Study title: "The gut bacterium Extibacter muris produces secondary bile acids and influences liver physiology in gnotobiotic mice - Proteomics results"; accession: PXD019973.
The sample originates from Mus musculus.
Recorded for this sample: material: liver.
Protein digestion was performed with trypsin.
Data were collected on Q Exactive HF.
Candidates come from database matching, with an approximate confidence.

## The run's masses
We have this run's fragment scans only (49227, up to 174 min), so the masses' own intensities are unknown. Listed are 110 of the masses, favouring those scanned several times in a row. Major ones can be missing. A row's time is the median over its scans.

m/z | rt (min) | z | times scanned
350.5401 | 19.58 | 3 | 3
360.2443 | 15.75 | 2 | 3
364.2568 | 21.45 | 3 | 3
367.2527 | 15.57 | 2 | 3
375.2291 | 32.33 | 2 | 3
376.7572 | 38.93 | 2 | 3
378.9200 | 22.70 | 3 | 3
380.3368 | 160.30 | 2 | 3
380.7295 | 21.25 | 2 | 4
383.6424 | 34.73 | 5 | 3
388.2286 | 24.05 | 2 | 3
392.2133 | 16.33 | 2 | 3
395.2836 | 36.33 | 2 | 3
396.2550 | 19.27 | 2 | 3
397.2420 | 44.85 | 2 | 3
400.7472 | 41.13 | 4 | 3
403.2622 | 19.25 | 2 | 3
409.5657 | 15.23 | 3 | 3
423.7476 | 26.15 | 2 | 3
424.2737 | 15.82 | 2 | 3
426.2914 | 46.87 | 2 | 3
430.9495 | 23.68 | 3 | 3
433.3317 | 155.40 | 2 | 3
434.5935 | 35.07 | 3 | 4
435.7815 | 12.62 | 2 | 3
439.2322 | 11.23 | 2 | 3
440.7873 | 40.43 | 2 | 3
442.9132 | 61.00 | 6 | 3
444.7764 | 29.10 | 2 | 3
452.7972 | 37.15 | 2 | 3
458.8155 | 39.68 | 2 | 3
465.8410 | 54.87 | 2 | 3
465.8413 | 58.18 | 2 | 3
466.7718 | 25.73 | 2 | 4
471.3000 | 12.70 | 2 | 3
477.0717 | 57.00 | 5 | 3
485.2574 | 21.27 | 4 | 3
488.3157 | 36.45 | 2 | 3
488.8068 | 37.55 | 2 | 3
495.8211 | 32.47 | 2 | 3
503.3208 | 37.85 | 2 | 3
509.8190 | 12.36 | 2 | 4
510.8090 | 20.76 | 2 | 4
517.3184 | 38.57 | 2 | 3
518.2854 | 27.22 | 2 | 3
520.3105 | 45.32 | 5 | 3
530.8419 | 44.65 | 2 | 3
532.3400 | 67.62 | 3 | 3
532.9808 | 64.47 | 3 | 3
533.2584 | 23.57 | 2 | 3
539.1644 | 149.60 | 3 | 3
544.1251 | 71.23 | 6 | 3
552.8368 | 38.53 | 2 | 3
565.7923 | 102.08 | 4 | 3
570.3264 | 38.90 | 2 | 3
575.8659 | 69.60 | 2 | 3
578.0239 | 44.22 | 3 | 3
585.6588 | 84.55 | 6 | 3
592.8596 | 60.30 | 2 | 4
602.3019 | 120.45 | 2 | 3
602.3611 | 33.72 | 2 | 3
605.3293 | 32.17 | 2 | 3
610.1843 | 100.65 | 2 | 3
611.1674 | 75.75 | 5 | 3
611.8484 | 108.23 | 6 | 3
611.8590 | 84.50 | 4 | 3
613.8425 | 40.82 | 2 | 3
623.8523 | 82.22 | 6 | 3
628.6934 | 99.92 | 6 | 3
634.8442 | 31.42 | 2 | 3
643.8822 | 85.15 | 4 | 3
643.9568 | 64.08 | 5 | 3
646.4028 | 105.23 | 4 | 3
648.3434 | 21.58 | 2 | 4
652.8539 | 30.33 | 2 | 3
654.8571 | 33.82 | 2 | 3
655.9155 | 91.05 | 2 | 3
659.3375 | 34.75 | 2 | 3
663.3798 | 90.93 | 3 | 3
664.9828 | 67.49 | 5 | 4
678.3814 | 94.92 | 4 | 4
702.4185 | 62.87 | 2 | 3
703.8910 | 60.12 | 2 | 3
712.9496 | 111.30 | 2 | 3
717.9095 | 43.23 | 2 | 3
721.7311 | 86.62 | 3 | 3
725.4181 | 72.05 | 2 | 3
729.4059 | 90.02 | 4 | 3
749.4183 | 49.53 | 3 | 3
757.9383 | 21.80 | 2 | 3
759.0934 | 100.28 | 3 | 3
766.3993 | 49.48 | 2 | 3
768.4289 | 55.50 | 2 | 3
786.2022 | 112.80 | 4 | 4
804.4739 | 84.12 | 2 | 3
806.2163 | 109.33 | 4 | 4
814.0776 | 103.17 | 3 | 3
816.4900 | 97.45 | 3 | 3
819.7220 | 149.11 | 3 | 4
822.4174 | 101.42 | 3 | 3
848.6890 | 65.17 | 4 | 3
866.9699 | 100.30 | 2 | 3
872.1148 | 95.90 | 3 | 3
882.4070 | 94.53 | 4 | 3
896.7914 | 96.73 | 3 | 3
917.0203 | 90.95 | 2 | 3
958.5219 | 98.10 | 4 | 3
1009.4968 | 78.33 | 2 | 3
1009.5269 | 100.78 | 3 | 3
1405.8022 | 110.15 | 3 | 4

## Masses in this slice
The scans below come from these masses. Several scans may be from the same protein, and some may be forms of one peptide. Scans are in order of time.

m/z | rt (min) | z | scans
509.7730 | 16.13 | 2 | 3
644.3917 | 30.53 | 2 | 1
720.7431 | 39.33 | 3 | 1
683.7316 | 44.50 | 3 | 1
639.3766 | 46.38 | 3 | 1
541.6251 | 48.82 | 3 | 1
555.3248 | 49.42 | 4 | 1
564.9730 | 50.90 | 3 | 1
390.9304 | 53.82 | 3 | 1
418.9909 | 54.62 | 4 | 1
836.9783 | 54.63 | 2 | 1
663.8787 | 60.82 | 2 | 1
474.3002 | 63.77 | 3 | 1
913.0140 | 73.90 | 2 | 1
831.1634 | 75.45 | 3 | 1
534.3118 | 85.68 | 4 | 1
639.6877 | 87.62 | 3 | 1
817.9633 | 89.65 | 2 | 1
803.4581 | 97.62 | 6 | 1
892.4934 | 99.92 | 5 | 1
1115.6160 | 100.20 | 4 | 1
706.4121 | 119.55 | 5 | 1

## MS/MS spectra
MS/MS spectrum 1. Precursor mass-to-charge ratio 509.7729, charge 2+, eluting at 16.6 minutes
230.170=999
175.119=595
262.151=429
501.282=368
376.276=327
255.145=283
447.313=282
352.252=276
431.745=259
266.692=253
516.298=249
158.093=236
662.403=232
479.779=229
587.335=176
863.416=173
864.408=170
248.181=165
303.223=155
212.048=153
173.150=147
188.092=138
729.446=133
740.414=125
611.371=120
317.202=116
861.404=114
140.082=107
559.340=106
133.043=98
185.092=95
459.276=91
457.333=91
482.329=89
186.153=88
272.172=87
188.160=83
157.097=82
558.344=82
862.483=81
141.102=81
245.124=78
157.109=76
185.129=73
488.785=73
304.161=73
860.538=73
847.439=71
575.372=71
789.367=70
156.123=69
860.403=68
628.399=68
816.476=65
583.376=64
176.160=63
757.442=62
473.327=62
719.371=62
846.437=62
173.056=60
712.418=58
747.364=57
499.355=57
Candidate sequences:
1. (+229.16)-SAAGAC(+57.02)PR: 0.90
Explained peaks: {"133.043": "imm C(cam)", "157.109": "y1-H2O", "158.093": "y1-NH3", "175.119": "y1", "230.170": "whole tag", "255.145": "y2-NH3", "272.172": "y2", "317.202": "b1", "459.276": "b3", "516.298": "b4", "559.340": "a5", "587.335": "b5", "719.371": "a6", "747.364": "b6"}

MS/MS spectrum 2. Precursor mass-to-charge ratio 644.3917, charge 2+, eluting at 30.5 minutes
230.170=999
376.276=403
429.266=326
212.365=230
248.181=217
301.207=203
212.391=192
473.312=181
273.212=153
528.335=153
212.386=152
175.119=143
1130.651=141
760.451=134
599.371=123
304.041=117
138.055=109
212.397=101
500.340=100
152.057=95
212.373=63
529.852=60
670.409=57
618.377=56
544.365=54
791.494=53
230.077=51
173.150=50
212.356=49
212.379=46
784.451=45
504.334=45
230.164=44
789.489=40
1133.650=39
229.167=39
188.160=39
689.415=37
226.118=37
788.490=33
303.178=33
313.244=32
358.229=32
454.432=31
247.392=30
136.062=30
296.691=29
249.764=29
Candidate sequences:
1. (+229.16)-AQVAANQK(+229.16): 0.99
Explained peaks: {"230.170": "whole tag", "273.212": "a1", "301.207": "b1", "376.276": "y1", "429.266": "b2", "500.340": "a3", "504.334": "y2", "528.335": "b3", "599.371": "b4", "618.377": "y3", "670.409": "b5", "689.415": "y4", "760.451": "y5", "784.451": "b6"}

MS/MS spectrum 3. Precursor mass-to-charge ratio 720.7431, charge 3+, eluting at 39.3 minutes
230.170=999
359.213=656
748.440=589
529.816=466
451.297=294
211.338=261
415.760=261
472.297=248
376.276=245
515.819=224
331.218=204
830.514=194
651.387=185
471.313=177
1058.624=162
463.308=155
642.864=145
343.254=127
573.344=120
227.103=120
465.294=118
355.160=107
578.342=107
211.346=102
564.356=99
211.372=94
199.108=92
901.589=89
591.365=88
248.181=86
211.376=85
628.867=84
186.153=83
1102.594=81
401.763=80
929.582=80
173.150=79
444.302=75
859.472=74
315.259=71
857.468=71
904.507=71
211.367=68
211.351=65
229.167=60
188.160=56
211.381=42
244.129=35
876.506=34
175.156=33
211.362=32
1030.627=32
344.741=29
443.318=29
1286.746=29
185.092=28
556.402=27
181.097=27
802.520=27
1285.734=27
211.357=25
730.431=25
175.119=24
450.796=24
Candidate sequences:
1. (+229.16)-EK(+229.16)NVEPEQPSTSK(+229.16): 0.99
Explained peaks: {"185.092": "internal PS", "199.108": "internal EP-CO", "227.103": "internal EP", "230.170": "whole tag", "331.218": "a1", "355.160": "internal PEQ", "359.213": "b1", "376.276": "y1", "415.760": "b3²⁺", "463.308": "y2", "465.294": "b4²⁺", "529.816": "b5²⁺", "564.356": "y3", "578.342": "b6²⁺", "642.864": "b7²⁺", "651.387": "y4", "730.431": "y5-H2O", "748.440": "y5", "802.520": "a3", "830.514": "b3", "859.472": "y6-NH3", "876.506": "y6", "901.589": "a4", "929.582": "b4", "1030.627": "a5", "1058.624": "b5", "1102.594": "y8"}

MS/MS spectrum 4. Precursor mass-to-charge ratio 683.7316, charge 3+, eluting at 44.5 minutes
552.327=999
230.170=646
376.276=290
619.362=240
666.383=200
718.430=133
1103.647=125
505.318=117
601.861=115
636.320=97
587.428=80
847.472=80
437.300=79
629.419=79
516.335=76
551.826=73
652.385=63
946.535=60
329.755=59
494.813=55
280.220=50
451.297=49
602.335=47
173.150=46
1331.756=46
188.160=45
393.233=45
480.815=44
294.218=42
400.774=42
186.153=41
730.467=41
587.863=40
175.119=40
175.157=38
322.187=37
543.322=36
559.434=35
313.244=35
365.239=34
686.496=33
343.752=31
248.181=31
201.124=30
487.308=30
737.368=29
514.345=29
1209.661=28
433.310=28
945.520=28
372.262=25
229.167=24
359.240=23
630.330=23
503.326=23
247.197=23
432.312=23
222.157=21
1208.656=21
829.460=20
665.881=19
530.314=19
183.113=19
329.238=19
Candidate sequences:
1. (+229.16)-K(+229.16)VGGTSDVEVNEK(+229.16): 0.99
Explained peaks: {"230.170": "whole tag", "294.218": "b1²⁺", "343.752": "b2²⁺", "372.262": "b3²⁺", "376.276": "y1", "400.774": "b4²⁺", "451.297": "b5²⁺", "487.308": "y2-H2O", "494.813": "b6²⁺", "505.318": "y2", "543.322": "b7-H2O²⁺", "552.327": "b7²⁺", "559.434": "a1", "587.428": "b1", "601.861": "b8²⁺", "602.335": "y3-NH3", "619.362": "y3", "666.383": "b9²⁺", "686.496": "b2", "718.430": "y4", "829.460": "y5-H2O", "847.472": "y5", "946.535": "y6", "1103.647": "b7", "1331.756": "b9"}

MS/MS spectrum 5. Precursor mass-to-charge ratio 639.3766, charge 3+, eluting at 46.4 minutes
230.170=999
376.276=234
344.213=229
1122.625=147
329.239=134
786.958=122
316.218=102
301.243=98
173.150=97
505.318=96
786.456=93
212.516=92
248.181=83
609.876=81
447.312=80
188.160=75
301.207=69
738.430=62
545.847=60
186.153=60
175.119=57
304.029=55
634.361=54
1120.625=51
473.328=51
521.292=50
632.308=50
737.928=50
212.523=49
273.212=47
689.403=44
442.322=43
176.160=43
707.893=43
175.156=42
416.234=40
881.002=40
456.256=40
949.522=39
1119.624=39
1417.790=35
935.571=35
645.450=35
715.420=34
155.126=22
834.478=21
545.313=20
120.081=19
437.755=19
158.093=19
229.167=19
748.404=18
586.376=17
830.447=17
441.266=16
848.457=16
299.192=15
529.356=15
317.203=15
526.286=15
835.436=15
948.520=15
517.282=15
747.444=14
Candidate sequences:
1. (+229.16)-NPPGK(+229.16)ESLEEK(+229.16) via the M+1 peak: 0.99
Explained peaks: {"230.170": "whole tag", "316.218": "a1", "344.213": "b1", "376.276": "y1", "441.266": "b2", "505.318": "y2", "521.292": "b3-NH3", "634.361": "y3", "689.403": "y8²⁺", "737.928": "y9²⁺", "738.430": "internal PPGK(+229.16)E", "747.444": "y4", "786.456": "y10²⁺", "786.958": "y10²⁺+i", "834.478": "y5", "935.571": "b5-NH3"}

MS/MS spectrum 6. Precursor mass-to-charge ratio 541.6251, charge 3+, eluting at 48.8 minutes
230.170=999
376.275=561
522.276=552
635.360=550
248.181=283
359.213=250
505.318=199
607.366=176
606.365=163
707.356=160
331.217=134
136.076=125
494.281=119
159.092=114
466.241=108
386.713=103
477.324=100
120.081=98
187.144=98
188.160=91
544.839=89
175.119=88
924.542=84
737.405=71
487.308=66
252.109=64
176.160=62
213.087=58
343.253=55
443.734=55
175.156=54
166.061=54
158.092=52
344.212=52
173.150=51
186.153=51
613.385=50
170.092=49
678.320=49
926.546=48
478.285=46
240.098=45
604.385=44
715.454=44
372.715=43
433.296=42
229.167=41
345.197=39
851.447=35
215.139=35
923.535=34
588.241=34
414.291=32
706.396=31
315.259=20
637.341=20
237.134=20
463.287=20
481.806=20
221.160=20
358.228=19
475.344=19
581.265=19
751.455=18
Candidate sequences:
1. (+229.16)-EYLHNMTEK(+229.16): 0.99
Explained peaks: {"136.076": "imm Y", "230.170": "whole tag", "252.109": "internal HN", "331.217": "a1", "359.213": "b1", "376.275": "y1", "386.713": "b4²⁺", "443.734": "b5²⁺", "487.308": "y2-H2O", "494.281": "a2", "505.318": "y2", "522.276": "b2", "606.365": "y3", "607.366": "a3", "635.360": "b3", "737.405": "y4", "851.447": "y5"}
Another precursor seems to contribute: (+229.16)-NFTDVHPDYGAR (3+, m/z 540.94): y1 175.119, y4 466.241, y5 581.265, y6 678.320, b4 707.356

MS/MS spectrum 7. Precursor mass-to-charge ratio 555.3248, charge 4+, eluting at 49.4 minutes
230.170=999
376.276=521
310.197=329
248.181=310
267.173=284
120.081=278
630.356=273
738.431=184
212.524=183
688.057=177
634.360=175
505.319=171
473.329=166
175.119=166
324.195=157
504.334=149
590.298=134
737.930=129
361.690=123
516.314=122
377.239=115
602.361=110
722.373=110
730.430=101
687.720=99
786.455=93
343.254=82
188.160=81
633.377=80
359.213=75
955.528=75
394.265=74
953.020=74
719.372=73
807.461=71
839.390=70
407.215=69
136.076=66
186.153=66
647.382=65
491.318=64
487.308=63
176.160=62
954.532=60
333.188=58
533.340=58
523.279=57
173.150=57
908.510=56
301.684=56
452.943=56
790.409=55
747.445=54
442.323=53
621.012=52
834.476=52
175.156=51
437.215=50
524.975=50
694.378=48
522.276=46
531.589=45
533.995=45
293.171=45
Candidate sequences:
1. (+229.16)-FRNPPGK(+229.16)ESLEEK(+229.16): 0.99
Explained peaks: {"120.081": "imm F", "230.170": "whole tag", "267.173": "b2²⁺", "324.195": "b3²⁺", "376.276": "y1", "377.239": "b1", "487.308": "y2-H2O", "505.319": "y2", "516.314": "b2-NH3", "533.340": "b2", "630.356": "b3-NH3", "634.360": "y3", "647.382": "b3", "737.930": "y9²⁺", "738.431": "internal PPGK(+229.16)E", "747.445": "y4", "786.455": "y10²⁺", "834.476": "y5"}

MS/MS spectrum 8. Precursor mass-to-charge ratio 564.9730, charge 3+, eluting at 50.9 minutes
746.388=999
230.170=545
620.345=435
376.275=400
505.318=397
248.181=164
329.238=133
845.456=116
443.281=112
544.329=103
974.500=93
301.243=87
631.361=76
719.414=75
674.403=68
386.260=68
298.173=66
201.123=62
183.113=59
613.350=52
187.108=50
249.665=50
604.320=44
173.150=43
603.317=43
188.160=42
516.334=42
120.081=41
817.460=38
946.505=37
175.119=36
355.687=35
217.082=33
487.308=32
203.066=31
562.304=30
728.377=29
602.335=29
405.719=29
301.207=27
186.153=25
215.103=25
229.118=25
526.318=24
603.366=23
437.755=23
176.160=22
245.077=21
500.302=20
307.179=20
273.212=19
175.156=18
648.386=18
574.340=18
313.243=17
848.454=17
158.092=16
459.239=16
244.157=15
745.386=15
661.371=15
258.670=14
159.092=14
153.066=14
Candidate sequences:
1. (+229.16)-VGGTSDVEVN(+0.98)EK(+229.16): 0.99
Explained peaks: {"187.108": "internal DV-CO", "201.123": "internal VE-CO", "203.066": "internal SD", "215.103": "internal DV", "217.082": "internal N(+0.98)E-CO", "229.118": "internal VE", "230.170": "whole tag", "244.157": "y2-H2O²⁺", "245.077": "internal N(+0.98)E", "301.243": "a1", "329.238": "b1", "376.275": "y1", "386.260": "b2", "443.281": "b3", "487.308": "y2-H2O", "505.318": "y2", "516.334": "a4", "526.318": "b4-H2O", "544.329": "b4", "602.335": "y3-H2O", "603.317": "y3-NH3", "603.366": "a5", "613.350": "b5-H2O", "620.345": "y3", "631.361": "b5", "719.414": "y4", "728.377": "b6-H2O", "746.388": "b6", "817.460": "a7", "845.456": "b7", "848.454": "y5", "946.505": "a8", "974.500": "b8"}

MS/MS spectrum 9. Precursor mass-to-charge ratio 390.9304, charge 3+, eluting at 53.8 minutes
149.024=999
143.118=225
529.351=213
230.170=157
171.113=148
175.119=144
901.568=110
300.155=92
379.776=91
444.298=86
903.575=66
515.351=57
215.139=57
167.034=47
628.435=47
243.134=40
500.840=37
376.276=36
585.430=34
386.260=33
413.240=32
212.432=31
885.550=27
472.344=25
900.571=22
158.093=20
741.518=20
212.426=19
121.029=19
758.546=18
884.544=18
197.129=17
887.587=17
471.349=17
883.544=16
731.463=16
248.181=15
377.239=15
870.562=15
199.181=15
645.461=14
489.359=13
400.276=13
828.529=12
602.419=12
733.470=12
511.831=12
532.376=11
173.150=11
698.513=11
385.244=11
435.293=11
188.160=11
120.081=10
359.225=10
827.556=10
Candidate sequences:
1. IGIEIIK(+229.16)R: 0.99
Explained peaks: {"143.118": "a2", "158.093": "y1-NH3", "171.113": "b2", "175.119": "y1", "230.170": "whole tag", "300.155": "internal GIE", "379.776": "y4²⁺", "385.244": "a4", "413.240": "b4", "435.293": "y5-H2O²⁺", "444.298": "y5²⁺", "500.840": "y6²⁺", "515.351": "y2-NH3", "529.351": "y7²⁺", "532.376": "y2", "628.435": "y3-NH3", "645.461": "y3", "741.518": "y4-NH3", "758.546": "y4", "870.562": "y5-NH3", "887.587": "y5"}

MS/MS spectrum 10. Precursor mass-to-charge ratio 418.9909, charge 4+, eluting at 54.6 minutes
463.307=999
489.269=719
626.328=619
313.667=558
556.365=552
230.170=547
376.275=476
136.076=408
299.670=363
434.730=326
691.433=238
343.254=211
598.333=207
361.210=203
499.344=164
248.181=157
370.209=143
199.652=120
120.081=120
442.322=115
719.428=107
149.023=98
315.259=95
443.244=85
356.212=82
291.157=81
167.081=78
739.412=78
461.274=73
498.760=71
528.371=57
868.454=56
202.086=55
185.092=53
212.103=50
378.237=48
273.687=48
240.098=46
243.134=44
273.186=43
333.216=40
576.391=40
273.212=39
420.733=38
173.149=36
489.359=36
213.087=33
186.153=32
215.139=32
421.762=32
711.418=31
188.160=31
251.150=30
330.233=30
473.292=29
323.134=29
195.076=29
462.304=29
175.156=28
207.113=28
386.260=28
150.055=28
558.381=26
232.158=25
Candidate sequences:
1. (+229.16)-MQHLEQTLSK(+229.16): 0.99
Explained peaks: {"215.139": "internal TL", "230.170": "whole tag", "232.158": "y2²⁺", "243.134": "internal LE", "251.150": "internal HL", "313.667": "b3²⁺", "333.216": "a1", "361.210": "b1", "370.209": "b4²⁺", "376.275": "y1", "434.730": "b5²⁺", "461.274": "a2", "463.307": "y2", "489.269": "b2", "498.760": "b6²⁺", "558.381": "y3-H2O", "576.391": "y3", "598.333": "a3", "626.328": "b3", "711.418": "a4", "739.412": "b4", "868.454": "b5"}

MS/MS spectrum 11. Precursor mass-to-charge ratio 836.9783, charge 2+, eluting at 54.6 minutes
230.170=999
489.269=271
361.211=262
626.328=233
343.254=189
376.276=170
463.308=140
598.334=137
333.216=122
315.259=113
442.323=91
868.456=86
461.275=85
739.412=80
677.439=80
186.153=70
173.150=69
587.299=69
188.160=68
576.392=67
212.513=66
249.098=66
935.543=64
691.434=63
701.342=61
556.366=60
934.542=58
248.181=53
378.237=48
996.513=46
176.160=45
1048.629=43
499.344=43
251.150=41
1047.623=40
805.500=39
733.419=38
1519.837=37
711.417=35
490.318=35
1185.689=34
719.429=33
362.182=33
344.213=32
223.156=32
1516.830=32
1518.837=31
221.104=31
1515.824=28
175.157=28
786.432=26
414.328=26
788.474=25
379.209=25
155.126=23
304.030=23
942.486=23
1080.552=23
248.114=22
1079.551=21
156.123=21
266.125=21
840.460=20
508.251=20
The same neutral mass as scan 10, at another charge and at about the same time. The peaks in common include that scan's b1, b2, b3, b4, b5, y1, y2 and y3.
Candidate sequences:
1. (+229.16)-MQHLEQTLSK(+229.16): 0.99
Explained peaks: {"230.170": "whole tag", "333.216": "a1", "361.211": "b1", "376.276": "y1", "379.209": "internal QHL", "461.275": "a2", "463.308": "y2", "489.269": "b2", "508.251": "internal QHLE", "576.392": "y3", "598.334": "a3", "626.328": "b3", "677.439": "y4", "711.417": "a4", "739.412": "b4", "788.474": "y5-NH3", "805.500": "y5", "840.460": "a5", "868.456": "b5", "934.542": "y6", "935.543": "y6+i", "996.513": "b6", "1047.623": "y7", "1048.629": "y7+i", "1079.551": "b7-H2O", "1080.552": "b7-H2O+i"}
Another precursor seems to contribute: (+229.16)-NQDNLQGWNK(+229.16) (2+, m/z 837.95): y2 490.318, b3 587.299, b4 701.342, y4 733.419, b6 942.486

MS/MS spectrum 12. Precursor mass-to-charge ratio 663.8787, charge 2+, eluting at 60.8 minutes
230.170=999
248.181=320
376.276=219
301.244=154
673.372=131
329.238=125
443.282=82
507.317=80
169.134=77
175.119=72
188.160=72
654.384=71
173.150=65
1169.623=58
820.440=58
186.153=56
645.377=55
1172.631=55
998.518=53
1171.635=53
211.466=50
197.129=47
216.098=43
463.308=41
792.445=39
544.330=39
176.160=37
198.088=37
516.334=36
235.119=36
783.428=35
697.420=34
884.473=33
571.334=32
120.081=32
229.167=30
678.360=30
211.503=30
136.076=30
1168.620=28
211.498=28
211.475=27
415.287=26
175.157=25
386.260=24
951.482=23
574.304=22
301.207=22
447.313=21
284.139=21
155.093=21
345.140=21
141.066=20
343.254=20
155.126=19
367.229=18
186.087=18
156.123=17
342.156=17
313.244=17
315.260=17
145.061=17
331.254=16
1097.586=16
Candidate sequences:
1. (+229.16)-VNTEFMK(+229.16): 0.99
Explained peaks: {"120.081": "imm F", "230.170": "whole tag", "301.244": "a1", "329.238": "b1", "345.140": "internal NTE", "376.276": "y1", "415.287": "a2", "443.282": "b2", "507.317": "y2", "516.334": "a3", "544.330": "b3", "645.377": "a4", "654.384": "y3", "673.372": "b4", "783.428": "y4", "792.445": "a5", "820.440": "b5", "884.473": "y5", "951.482": "b6", "998.518": "y6"}

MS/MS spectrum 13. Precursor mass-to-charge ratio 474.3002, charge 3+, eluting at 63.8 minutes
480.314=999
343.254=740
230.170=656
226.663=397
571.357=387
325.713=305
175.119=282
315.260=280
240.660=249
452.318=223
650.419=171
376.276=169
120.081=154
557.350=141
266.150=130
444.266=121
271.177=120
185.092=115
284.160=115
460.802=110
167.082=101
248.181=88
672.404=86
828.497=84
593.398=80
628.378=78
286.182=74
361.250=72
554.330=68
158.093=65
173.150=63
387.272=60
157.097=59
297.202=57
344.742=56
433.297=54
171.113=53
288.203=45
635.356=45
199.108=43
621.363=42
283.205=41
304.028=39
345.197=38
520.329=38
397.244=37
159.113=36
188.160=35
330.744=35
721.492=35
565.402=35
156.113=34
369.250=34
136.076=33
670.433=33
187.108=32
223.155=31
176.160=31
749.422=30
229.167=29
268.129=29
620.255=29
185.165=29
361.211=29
Candidate sequences:
1. (+229.16)-LHLGVTPSVLR: 0.99
Explained peaks: {"157.097": "internal GV", "158.093": "y1-NH3", "159.113": "internal SV-CO", "167.082": "internal PS-H2O", "171.113": "internal LG", "175.119": "y1", "185.092": "internal PS", "187.108": "internal SV", "199.108": "internal TP", "230.170": "whole tag", "240.660": "b2²⁺", "266.150": "internal PSV-H2O", "271.177": "y2-NH3", "284.160": "internal PSV", "286.182": "y5²⁺", "288.203": "y2", "297.202": "b3²⁺", "315.260": "a1", "325.713": "b4²⁺", "343.254": "b1", "387.272": "y3", "397.244": "internal PSVL", "452.318": "a2", "480.314": "b2", "554.330": "y5-NH3", "565.402": "a3", "571.357": "y5", "593.398": "b3", "650.419": "b4", "672.404": "y6", "828.497": "y8"}

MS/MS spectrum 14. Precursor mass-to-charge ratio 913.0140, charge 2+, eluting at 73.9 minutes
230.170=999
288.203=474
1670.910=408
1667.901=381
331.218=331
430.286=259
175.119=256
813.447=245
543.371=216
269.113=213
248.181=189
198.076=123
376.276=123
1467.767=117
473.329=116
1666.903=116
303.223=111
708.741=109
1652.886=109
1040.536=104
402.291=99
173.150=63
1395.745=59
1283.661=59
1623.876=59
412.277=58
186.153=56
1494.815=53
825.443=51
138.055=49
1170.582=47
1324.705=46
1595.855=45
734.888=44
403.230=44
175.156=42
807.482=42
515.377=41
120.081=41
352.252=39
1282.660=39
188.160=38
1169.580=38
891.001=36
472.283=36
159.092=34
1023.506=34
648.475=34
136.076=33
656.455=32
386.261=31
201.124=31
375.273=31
Candidate sequences:
1. (+229.16)-TVIIEQSWGSPK(+229.16) + a sodium ion in place of a proton (+21.982 Da) (site open): 0.90
Explained peaks: {"159.092": "imm W", "230.170": "whole tag", "303.223": "a1", "331.218": "b1", "376.276": "y1", "402.291": "a2", "412.277": "b2-H2O", "430.286": "b2", "473.329": "y2", "515.377": "a3", "543.371": "b3", "656.455": "b4", "807.482": "b5", "1169.580": "y8", "1170.582": "y8+i", "1282.660": "y9", "1283.661": "y9+i", "1395.745": "y10", "1494.815": "y11"}

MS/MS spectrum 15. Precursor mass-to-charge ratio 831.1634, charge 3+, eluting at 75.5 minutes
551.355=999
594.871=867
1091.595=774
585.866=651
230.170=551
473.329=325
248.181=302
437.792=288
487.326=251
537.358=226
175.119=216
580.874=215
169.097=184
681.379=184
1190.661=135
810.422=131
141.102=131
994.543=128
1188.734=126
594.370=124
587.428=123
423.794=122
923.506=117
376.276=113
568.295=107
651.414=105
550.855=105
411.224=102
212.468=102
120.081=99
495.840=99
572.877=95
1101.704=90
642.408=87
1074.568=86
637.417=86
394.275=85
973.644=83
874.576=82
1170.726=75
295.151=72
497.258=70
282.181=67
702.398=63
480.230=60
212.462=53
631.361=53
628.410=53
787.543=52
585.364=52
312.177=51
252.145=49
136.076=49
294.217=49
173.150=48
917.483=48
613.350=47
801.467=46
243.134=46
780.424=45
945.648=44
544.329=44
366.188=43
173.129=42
Candidate sequences:
1. (+229.16)-K(+229.16)ISSVQSIVPALEIANAHR: 0.99
Explained peaks: {"141.102": "internal PA-CO", "169.097": "internal PA", "175.119": "y1", "230.170": "whole tag", "243.134": "internal LE", "282.181": "internal PAL", "294.217": "b1²⁺", "295.151": "y2-NH3", "312.177": "y2", "366.188": "y3-NH3", "394.275": "b3²⁺", "411.224": "internal PALE", "437.792": "b4²⁺", "480.230": "y4-NH3", "487.326": "b5²⁺", "497.258": "y4", "551.355": "b6²⁺", "568.295": "y5", "585.866": "b7-H2O²⁺", "587.428": "b1", "594.871": "b7²⁺", "642.408": "b8-H2O²⁺", "651.414": "b8²⁺", "681.379": "y6", "787.543": "b3", "810.422": "y7", "874.576": "b4", "923.506": "y8", "945.648": "a5", "973.644": "b5", "994.543": "y9", "1074.568": "y10-NH3", "1091.595": "y10", "1101.704": "b6", "1170.726": "b7-H2O", "1188.734": "b7", "1190.661": "y11"}

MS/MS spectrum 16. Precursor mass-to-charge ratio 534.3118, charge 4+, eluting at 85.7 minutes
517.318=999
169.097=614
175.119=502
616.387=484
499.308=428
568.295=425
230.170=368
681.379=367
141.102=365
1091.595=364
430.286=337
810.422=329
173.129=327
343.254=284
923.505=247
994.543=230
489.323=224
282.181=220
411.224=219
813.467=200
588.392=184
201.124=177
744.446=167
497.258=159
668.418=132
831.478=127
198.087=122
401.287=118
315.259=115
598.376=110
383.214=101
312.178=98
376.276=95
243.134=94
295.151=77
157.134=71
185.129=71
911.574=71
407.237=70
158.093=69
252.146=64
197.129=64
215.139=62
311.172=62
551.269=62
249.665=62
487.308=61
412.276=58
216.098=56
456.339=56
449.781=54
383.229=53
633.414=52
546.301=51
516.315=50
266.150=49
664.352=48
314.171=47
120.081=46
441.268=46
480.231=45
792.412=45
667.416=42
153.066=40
Relative to scan 15, this peptide measures about 357.25 Da lighter. The peaks in common include scan 15's y2, y4, y5, y6, y7, y8, y9 and y10. Shifted by that mass: that scan's b3 to 430.286 (b2 here), b4 to 517.318 (b3 here), b5 to 616.387 (b4 here), b6 to 744.446 (b5 here), b7 to 831.478 (b6 here).
Candidate sequences:
1. (+229.16)-ISSVQSIVPALEIANAHR: 0.99
Explained peaks: {"141.102": "internal PA-CO", "157.134": "internal AL-CO", "158.093": "y1-NH3", "169.097": "internal PA", "173.129": "internal SI-CO", "175.119": "y1", "185.129": "internal AL", "197.129": "internal VP", "198.087": "internal QS-H2O", "201.124": "internal SI", "215.139": "internal LE-CO", "216.098": "internal QS", "230.170": "whole tag", "243.134": "internal LE", "282.181": "internal PAL", "295.151": "y2-NH3", "312.178": "y2", "314.171": "internal ALE", "315.259": "a1", "343.254": "b1", "383.214": "y3", "411.224": "internal PALE", "412.276": "b2-H2O", "430.286": "b2", "480.231": "y4-NH3", "489.323": "a3", "497.258": "y4", "499.308": "b3-H2O", "517.318": "b3", "546.301": "y10²⁺", "551.269": "y5-NH3", "568.295": "y5", "588.392": "a4", "598.376": "b4-H2O", "616.387": "b4", "664.352": "y6-NH3", "681.379": "y6", "744.446": "b5", "792.412": "y7-H2O", "810.422": "y7", "813.467": "b6-H2O", "831.478": "b6", "923.505": "y8", "994.543": "y9", "1091.595": "y10"}

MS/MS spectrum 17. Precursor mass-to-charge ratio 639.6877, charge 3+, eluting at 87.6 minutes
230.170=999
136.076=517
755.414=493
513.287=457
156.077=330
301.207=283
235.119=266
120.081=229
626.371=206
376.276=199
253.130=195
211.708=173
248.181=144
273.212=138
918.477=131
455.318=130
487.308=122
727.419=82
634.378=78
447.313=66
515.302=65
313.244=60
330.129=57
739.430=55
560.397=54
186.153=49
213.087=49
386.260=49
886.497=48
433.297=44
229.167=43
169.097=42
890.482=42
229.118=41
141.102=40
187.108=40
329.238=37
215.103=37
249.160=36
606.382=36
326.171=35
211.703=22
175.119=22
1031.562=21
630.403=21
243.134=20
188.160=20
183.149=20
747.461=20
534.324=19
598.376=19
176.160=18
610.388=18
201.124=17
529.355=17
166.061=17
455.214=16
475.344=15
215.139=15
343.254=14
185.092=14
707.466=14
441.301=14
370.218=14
Candidate sequences:
1. (+229.16)-APDLEYLFEK(+229.16)PH: 0.99
Explained peaks: {"120.081": "imm F", "136.076": "imm Y", "156.077": "y1", "185.092": "internal PD-CO", "201.124": "internal DL-CO", "213.087": "internal PD", "215.139": "internal LE-CO", "229.118": "internal DL", "230.170": "whole tag", "235.119": "y2-H2O", "243.134": "internal LE", "253.130": "y2", "273.212": "a1", "301.207": "b1", "326.171": "internal PDL", "370.218": "y4²⁺", "455.214": "internal PDLE", "455.318": "internal K(+229.16)P", "487.308": "internal EK(+229.16)", "513.287": "b3", "598.376": "a4", "610.388": "y3", "626.371": "b4", "634.378": "internal FEK(+229.16)", "727.419": "a5", "739.430": "y4", "747.461": "internal LFEK(+229.16)", "755.414": "b5", "886.497": "y5", "890.482": "a6", "918.477": "b6", "1031.562": "b7"}

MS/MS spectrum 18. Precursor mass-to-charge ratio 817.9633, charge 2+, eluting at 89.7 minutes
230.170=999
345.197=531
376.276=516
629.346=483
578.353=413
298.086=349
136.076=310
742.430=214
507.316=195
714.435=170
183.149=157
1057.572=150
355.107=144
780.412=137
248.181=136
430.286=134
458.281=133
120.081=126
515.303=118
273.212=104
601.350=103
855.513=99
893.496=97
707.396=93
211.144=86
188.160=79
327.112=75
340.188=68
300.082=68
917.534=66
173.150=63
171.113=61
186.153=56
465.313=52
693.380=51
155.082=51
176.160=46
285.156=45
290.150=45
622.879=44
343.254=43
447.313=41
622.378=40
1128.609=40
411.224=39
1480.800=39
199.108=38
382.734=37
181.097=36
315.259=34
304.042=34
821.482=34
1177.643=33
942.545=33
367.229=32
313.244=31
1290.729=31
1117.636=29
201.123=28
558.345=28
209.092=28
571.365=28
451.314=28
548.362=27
Candidate sequences:
1. (+229.16)-DIGNIISDAMK(+229.16): 0.99
Explained peaks: {"171.113": "internal IG", "201.123": "internal IS", "230.170": "whole tag", "285.156": "internal IGN", "345.197": "b1", "376.276": "y1", "430.286": "a2", "458.281": "b2", "507.316": "y2", "515.303": "b3", "578.353": "y3", "601.350": "a4", "629.346": "b4", "693.380": "y4", "714.435": "a5", "742.430": "b5", "780.412": "y5", "855.513": "b6", "893.496": "y6", "942.545": "b7", "1057.572": "b8", "1128.609": "b9", "1177.643": "y9", "1290.729": "y10"}

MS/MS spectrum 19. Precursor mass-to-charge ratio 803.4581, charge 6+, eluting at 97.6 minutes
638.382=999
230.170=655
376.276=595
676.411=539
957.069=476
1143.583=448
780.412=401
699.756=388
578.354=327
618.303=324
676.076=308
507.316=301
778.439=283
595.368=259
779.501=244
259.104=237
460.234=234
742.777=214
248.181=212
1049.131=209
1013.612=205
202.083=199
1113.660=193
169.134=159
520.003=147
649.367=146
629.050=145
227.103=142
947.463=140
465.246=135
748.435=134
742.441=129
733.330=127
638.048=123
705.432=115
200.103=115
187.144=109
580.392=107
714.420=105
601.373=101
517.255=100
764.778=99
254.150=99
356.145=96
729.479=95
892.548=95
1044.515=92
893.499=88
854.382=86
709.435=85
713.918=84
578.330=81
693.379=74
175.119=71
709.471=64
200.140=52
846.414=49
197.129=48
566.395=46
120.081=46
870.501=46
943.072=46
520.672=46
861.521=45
Against scan 18, this peptide measures about 3180.79 Da heavier. The peaks in common include scan 18's y1, y2, y3, y4, y5 and y6.
Candidate sequences:
1. (+229.16)-K(+229.16)QSK(+229.16)PVTTPEEIAQVATISANGDK(+229.16)DIGNIISDAMK(+229.16): 0.90
Explained peaks: {"169.134": "internal PV-CO", "197.129": "internal PV", "200.103": "internal AQ", "227.103": "internal PE", "230.170": "whole tag", "356.145": "internal PEE", "376.276": "y1", "507.316": "y2", "520.003": "b8³⁺", "578.354": "y3", "580.392": "b4²⁺", "595.368": "b10³⁺", "638.382": "b11³⁺", "676.076": "b12³⁺", "676.411": "b12³⁺+i", "693.379": "y4", "699.756": "b13³⁺", "742.441": "b14³⁺", "742.777": "b14³⁺+i", "779.501": "b8²⁺", "780.412": "y5", "892.548": "b10²⁺", "893.499": "y6", "957.069": "b11²⁺", "1013.612": "b12²⁺", "1049.131": "b13²⁺"}

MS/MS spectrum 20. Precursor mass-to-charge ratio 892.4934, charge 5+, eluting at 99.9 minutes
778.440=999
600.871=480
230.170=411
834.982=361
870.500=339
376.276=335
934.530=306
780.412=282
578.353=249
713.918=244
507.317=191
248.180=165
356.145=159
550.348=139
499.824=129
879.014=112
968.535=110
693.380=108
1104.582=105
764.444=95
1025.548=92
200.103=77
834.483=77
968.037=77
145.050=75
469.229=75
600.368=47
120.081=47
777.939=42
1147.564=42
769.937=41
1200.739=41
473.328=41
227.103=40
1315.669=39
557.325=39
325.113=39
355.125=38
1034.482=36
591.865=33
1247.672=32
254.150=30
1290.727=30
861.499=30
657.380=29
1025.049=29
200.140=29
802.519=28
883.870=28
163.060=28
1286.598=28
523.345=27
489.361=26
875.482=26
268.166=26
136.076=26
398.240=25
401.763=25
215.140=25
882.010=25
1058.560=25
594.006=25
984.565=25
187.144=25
Compared with scan 19, this peptide measures about 357.27 Da lighter. Recurring here: that scan's y1, y2, y3, y4 and y5. Moved by the same mass, divided by the ion's charge: scan 19's b4²⁺ to 401.763 (b3²⁺ here), b8²⁺ to 600.871 (b7²⁺ here), b10²⁺ to 713.918 (b9²⁺ here), b11²⁺ to 778.440 (b10²⁺ here), b12²⁺ to 834.982 (b11²⁺ here).
Candidate sequences:
1. (+229.16)-QSK(+229.16)PVTTPEEIAQVATISANGDK(+229.16)DIGNIISDAMK(+229.16): 0.99
Explained peaks: {"187.144": "internal TI-CO", "200.103": "internal AQ", "215.140": "internal TI", "227.103": "internal PE", "230.170": "whole tag", "356.145": "internal PEE", "376.276": "y1", "398.240": "internal IGNI", "401.763": "b3²⁺", "469.229": "internal PEEI", "499.824": "b5²⁺", "507.317": "y2", "550.348": "b6²⁺", "578.353": "y3", "591.865": "b7-H2O²⁺", "600.871": "b7²⁺", "693.380": "y4", "713.918": "b9²⁺", "778.440": "b10²⁺", "780.412": "y5", "802.519": "b3", "834.982": "b11²⁺", "861.499": "b12-H2O²⁺", "870.500": "b12²⁺", "875.482": "y6-H2O", "882.010": "y12²⁺", "934.530": "b13²⁺", "968.037": "y14²⁺", "968.535": "y24³⁺", "1025.049": "y15²⁺", "1200.739": "b7", "1290.727": "y10"}

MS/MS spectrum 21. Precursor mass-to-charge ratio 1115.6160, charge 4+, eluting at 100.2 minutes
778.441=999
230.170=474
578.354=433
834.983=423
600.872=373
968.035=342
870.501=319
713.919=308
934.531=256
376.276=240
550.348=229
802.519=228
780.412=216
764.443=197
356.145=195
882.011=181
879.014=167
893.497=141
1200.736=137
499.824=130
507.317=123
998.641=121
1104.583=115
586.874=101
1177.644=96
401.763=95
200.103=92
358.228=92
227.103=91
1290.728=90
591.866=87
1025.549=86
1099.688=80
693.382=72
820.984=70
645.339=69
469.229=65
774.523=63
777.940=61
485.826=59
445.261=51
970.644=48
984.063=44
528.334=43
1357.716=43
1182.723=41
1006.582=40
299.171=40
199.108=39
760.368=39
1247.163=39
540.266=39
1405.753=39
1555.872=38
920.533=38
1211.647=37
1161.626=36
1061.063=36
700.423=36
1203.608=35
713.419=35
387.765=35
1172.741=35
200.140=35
Relative to scan 20, this peptide measures about 1.00 Da heavier. Shared peaks include scan 20's y1, y2, y3, y4, y5, y10, y12²⁺ and y14²⁺. Moved by the same mass, divided by the ion's charge: scan 20's y15²⁺ to 1025.549.
Candidate sequences:
1. (+229.16)-QSK(+229.16)PVTTPEEIAQVATISAN(+0.98)GDK(+229.16)DIGNIISDAMK(+229.16): 0.98
Explained peaks: {"199.108": "internal TP", "200.103": "internal AQ", "227.103": "internal PE", "230.170": "whole tag", "299.171": "internal AQV", "356.145": "internal PEE", "358.228": "b1", "376.276": "y1", "401.763": "b3²⁺", "445.261": "b2", "469.229": "internal PEEI", "499.824": "b5²⁺", "507.317": "y2", "540.266": "internal PEEIA", "550.348": "b6²⁺", "578.354": "y3", "591.866": "b7-H2O²⁺", "600.872": "b7²⁺", "645.339": "internal N(+0.98)GDK(+229.16)", "693.382": "y4", "713.919": "b9²⁺", "774.523": "a3", "778.441": "b10²⁺", "780.412": "y5", "802.519": "b3", "834.983": "b11²⁺", "870.501": "b12²⁺", "882.011": "y12²⁺", "893.497": "y6", "934.531": "b13²⁺", "968.035": "y14²⁺", "970.644": "a5", "984.063": "b14²⁺", "998.641": "b5", "1006.582": "y7", "1025.549": "y15²⁺", "1061.063": "y16²⁺", "1099.688": "b6", "1104.583": "y17²⁺", "1172.741": "a7", "1177.644": "y9", "1182.723": "b7-H2O", "1200.736": "b7", "1211.647": "y19²⁺", "1247.163": "y20²⁺", "1290.728": "y10", "1405.753": "y11", "1555.872": "b10"}

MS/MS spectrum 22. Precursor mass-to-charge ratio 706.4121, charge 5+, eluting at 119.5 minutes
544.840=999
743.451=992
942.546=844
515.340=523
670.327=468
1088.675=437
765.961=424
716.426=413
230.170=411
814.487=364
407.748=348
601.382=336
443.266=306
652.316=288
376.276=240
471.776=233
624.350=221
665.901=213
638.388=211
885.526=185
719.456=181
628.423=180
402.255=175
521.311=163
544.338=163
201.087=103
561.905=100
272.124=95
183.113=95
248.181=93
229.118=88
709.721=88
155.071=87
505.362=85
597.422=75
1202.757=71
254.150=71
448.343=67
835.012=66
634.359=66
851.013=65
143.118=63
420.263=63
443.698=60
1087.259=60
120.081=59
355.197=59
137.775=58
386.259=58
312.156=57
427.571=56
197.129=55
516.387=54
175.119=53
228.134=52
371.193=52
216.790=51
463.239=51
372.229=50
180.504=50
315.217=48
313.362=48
Candidate sequences:
1. (+229.16)-TALLDAAGVASLLTTAEAVVTEIPK(+229.16)EEK(+229.16): 0.99
Explained peaks: {"201.087": "internal AE", "228.134": "internal AGV", "229.118": "internal LD", "230.170": "whole tag", "272.124": "internal AEA", "371.193": "internal LDAA", "376.276": "y1", "402.255": "b2", "515.340": "b3", "544.840": "y5²⁺", "601.382": "y6²⁺", "628.423": "b4", "634.359": "y3", "665.901": "y7²⁺", "716.426": "y8²⁺", "743.451": "b5", "765.961": "y9²⁺", "814.487": "b6", "851.013": "y11²⁺", "885.526": "b7", "942.546": "b8", "1088.675": "y5"}

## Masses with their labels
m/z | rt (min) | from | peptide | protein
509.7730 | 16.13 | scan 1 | (+229.16)-SAAGAC(+57.02)PR | Aven
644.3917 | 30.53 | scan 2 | (+229.16)-AQVAANQK(+229.16) | Oplah
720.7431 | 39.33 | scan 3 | (+229.16)-EK(+229.16)NVEPEQPSTSK(+229.16) | Aven
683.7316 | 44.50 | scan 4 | (+229.16)-K(+229.16)VGGTSDVEVNEK(+229.16) | Hspd1
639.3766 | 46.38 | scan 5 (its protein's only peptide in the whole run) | (+229.16)-NPPGK(+229.16)ESLEEK(+229.16) via the M+1 peak | Tmem30a (rests on one peptide)
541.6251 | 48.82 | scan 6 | (+229.16)-EYLHNMTEK(+229.16) | Sdhaf2
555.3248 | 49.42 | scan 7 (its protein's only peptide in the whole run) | (+229.16)-FRNPPGK(+229.16)ESLEEK(+229.16) | Tmem30a (rests on one peptide)
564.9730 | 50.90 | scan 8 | (+229.16)-VGGTSDVEVN(+0.98)EK(+229.16) | Hspd1
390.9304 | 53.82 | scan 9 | IGIEIIK(+229.16)R | Hspd1
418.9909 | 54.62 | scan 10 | (+229.16)-MQHLEQTLSK(+229.16) | Serpina1a (or a close relative)
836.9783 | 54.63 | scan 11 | (+229.16)-MQHLEQTLSK(+229.16) | Serpina1a (or a close relative)
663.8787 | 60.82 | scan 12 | (+229.16)-VNTEFMK(+229.16) | Tpp1
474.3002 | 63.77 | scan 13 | (+229.16)-LHLGVTPSVLR | Tpp1
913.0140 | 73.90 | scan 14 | (+229.16)-TVIIEQSWGSPK(+229.16) plus a sodium ion in place of a proton (+21.982 Da), site not determined | Hspd1
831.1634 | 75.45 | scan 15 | (+229.16)-K(+229.16)ISSVQSIVPALEIANAHR | Hspd1
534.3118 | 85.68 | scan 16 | (+229.16)-ISSVQSIVPALEIANAHR | Hspd1
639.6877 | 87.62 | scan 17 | (+229.16)-APDLEYLFEK(+229.16)PH | Sdhaf2
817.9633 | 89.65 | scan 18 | (+229.16)-DIGNIISDAMK(+229.16) | Hspd1
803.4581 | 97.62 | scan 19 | (+229.16)-K(+229.16)QSK(+229.16)PVTTPEEIAQVATISANGDK(+229.16)DIGNIISDAMK(+229.16) | Hspd1
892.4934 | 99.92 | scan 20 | (+229.16)-QSK(+229.16)PVTTPEEIAQVATISANGDK(+229.16)DIGNIISDAMK(+229.16) | Hspd1
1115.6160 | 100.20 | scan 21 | (+229.16)-QSK(+229.16)PVTTPEEIAQVATISAN(+0.98)GDK(+229.16)DIGNIISDAMK(+229.16) | Hspd1
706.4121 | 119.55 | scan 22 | (+229.16)-TALLDAAGVASLLTTAEAVVTEIPK(+229.16)EEK(+229.16) | Hspd1

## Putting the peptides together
- Scans 1 and 3: 2 peptides of Cell death regulator Aven (Aven, Q9D9K3). These scans cover residues 226-233 and 314-326 of its 342 residues.
- Scans 4, 8, 9, 14, 15, 16, 18, 19, 20, 21 and 22: 10 peptides of 60 kDa heat shock protein, mitochondrial (Hspd1, P63038). These scans cover residues 61-72, 157-191, 250-268, 405-417, 463-470 and 527-554 of its 573 residues.
- Scans 5 and 7: 2 peptides of Cell cycle control protein 50A (Tmem30a, Q8VEK0). These scans cover residues 216-228 of its 364 residues.
- Scans 6 and 17: 2 peptides of Succinate dehydrogenase assembly factor 2, mitochondrial (Sdhaf2, Q8C6I2). These scans cover residues 90-98 and 153-164 of its 164 residues.
- Scans 12 and 13: 2 peptides of Tripeptidyl-peptidase 1 (Tpp1, O89023). These scans cover residues 195-205 and 339-345 of its 562 residues.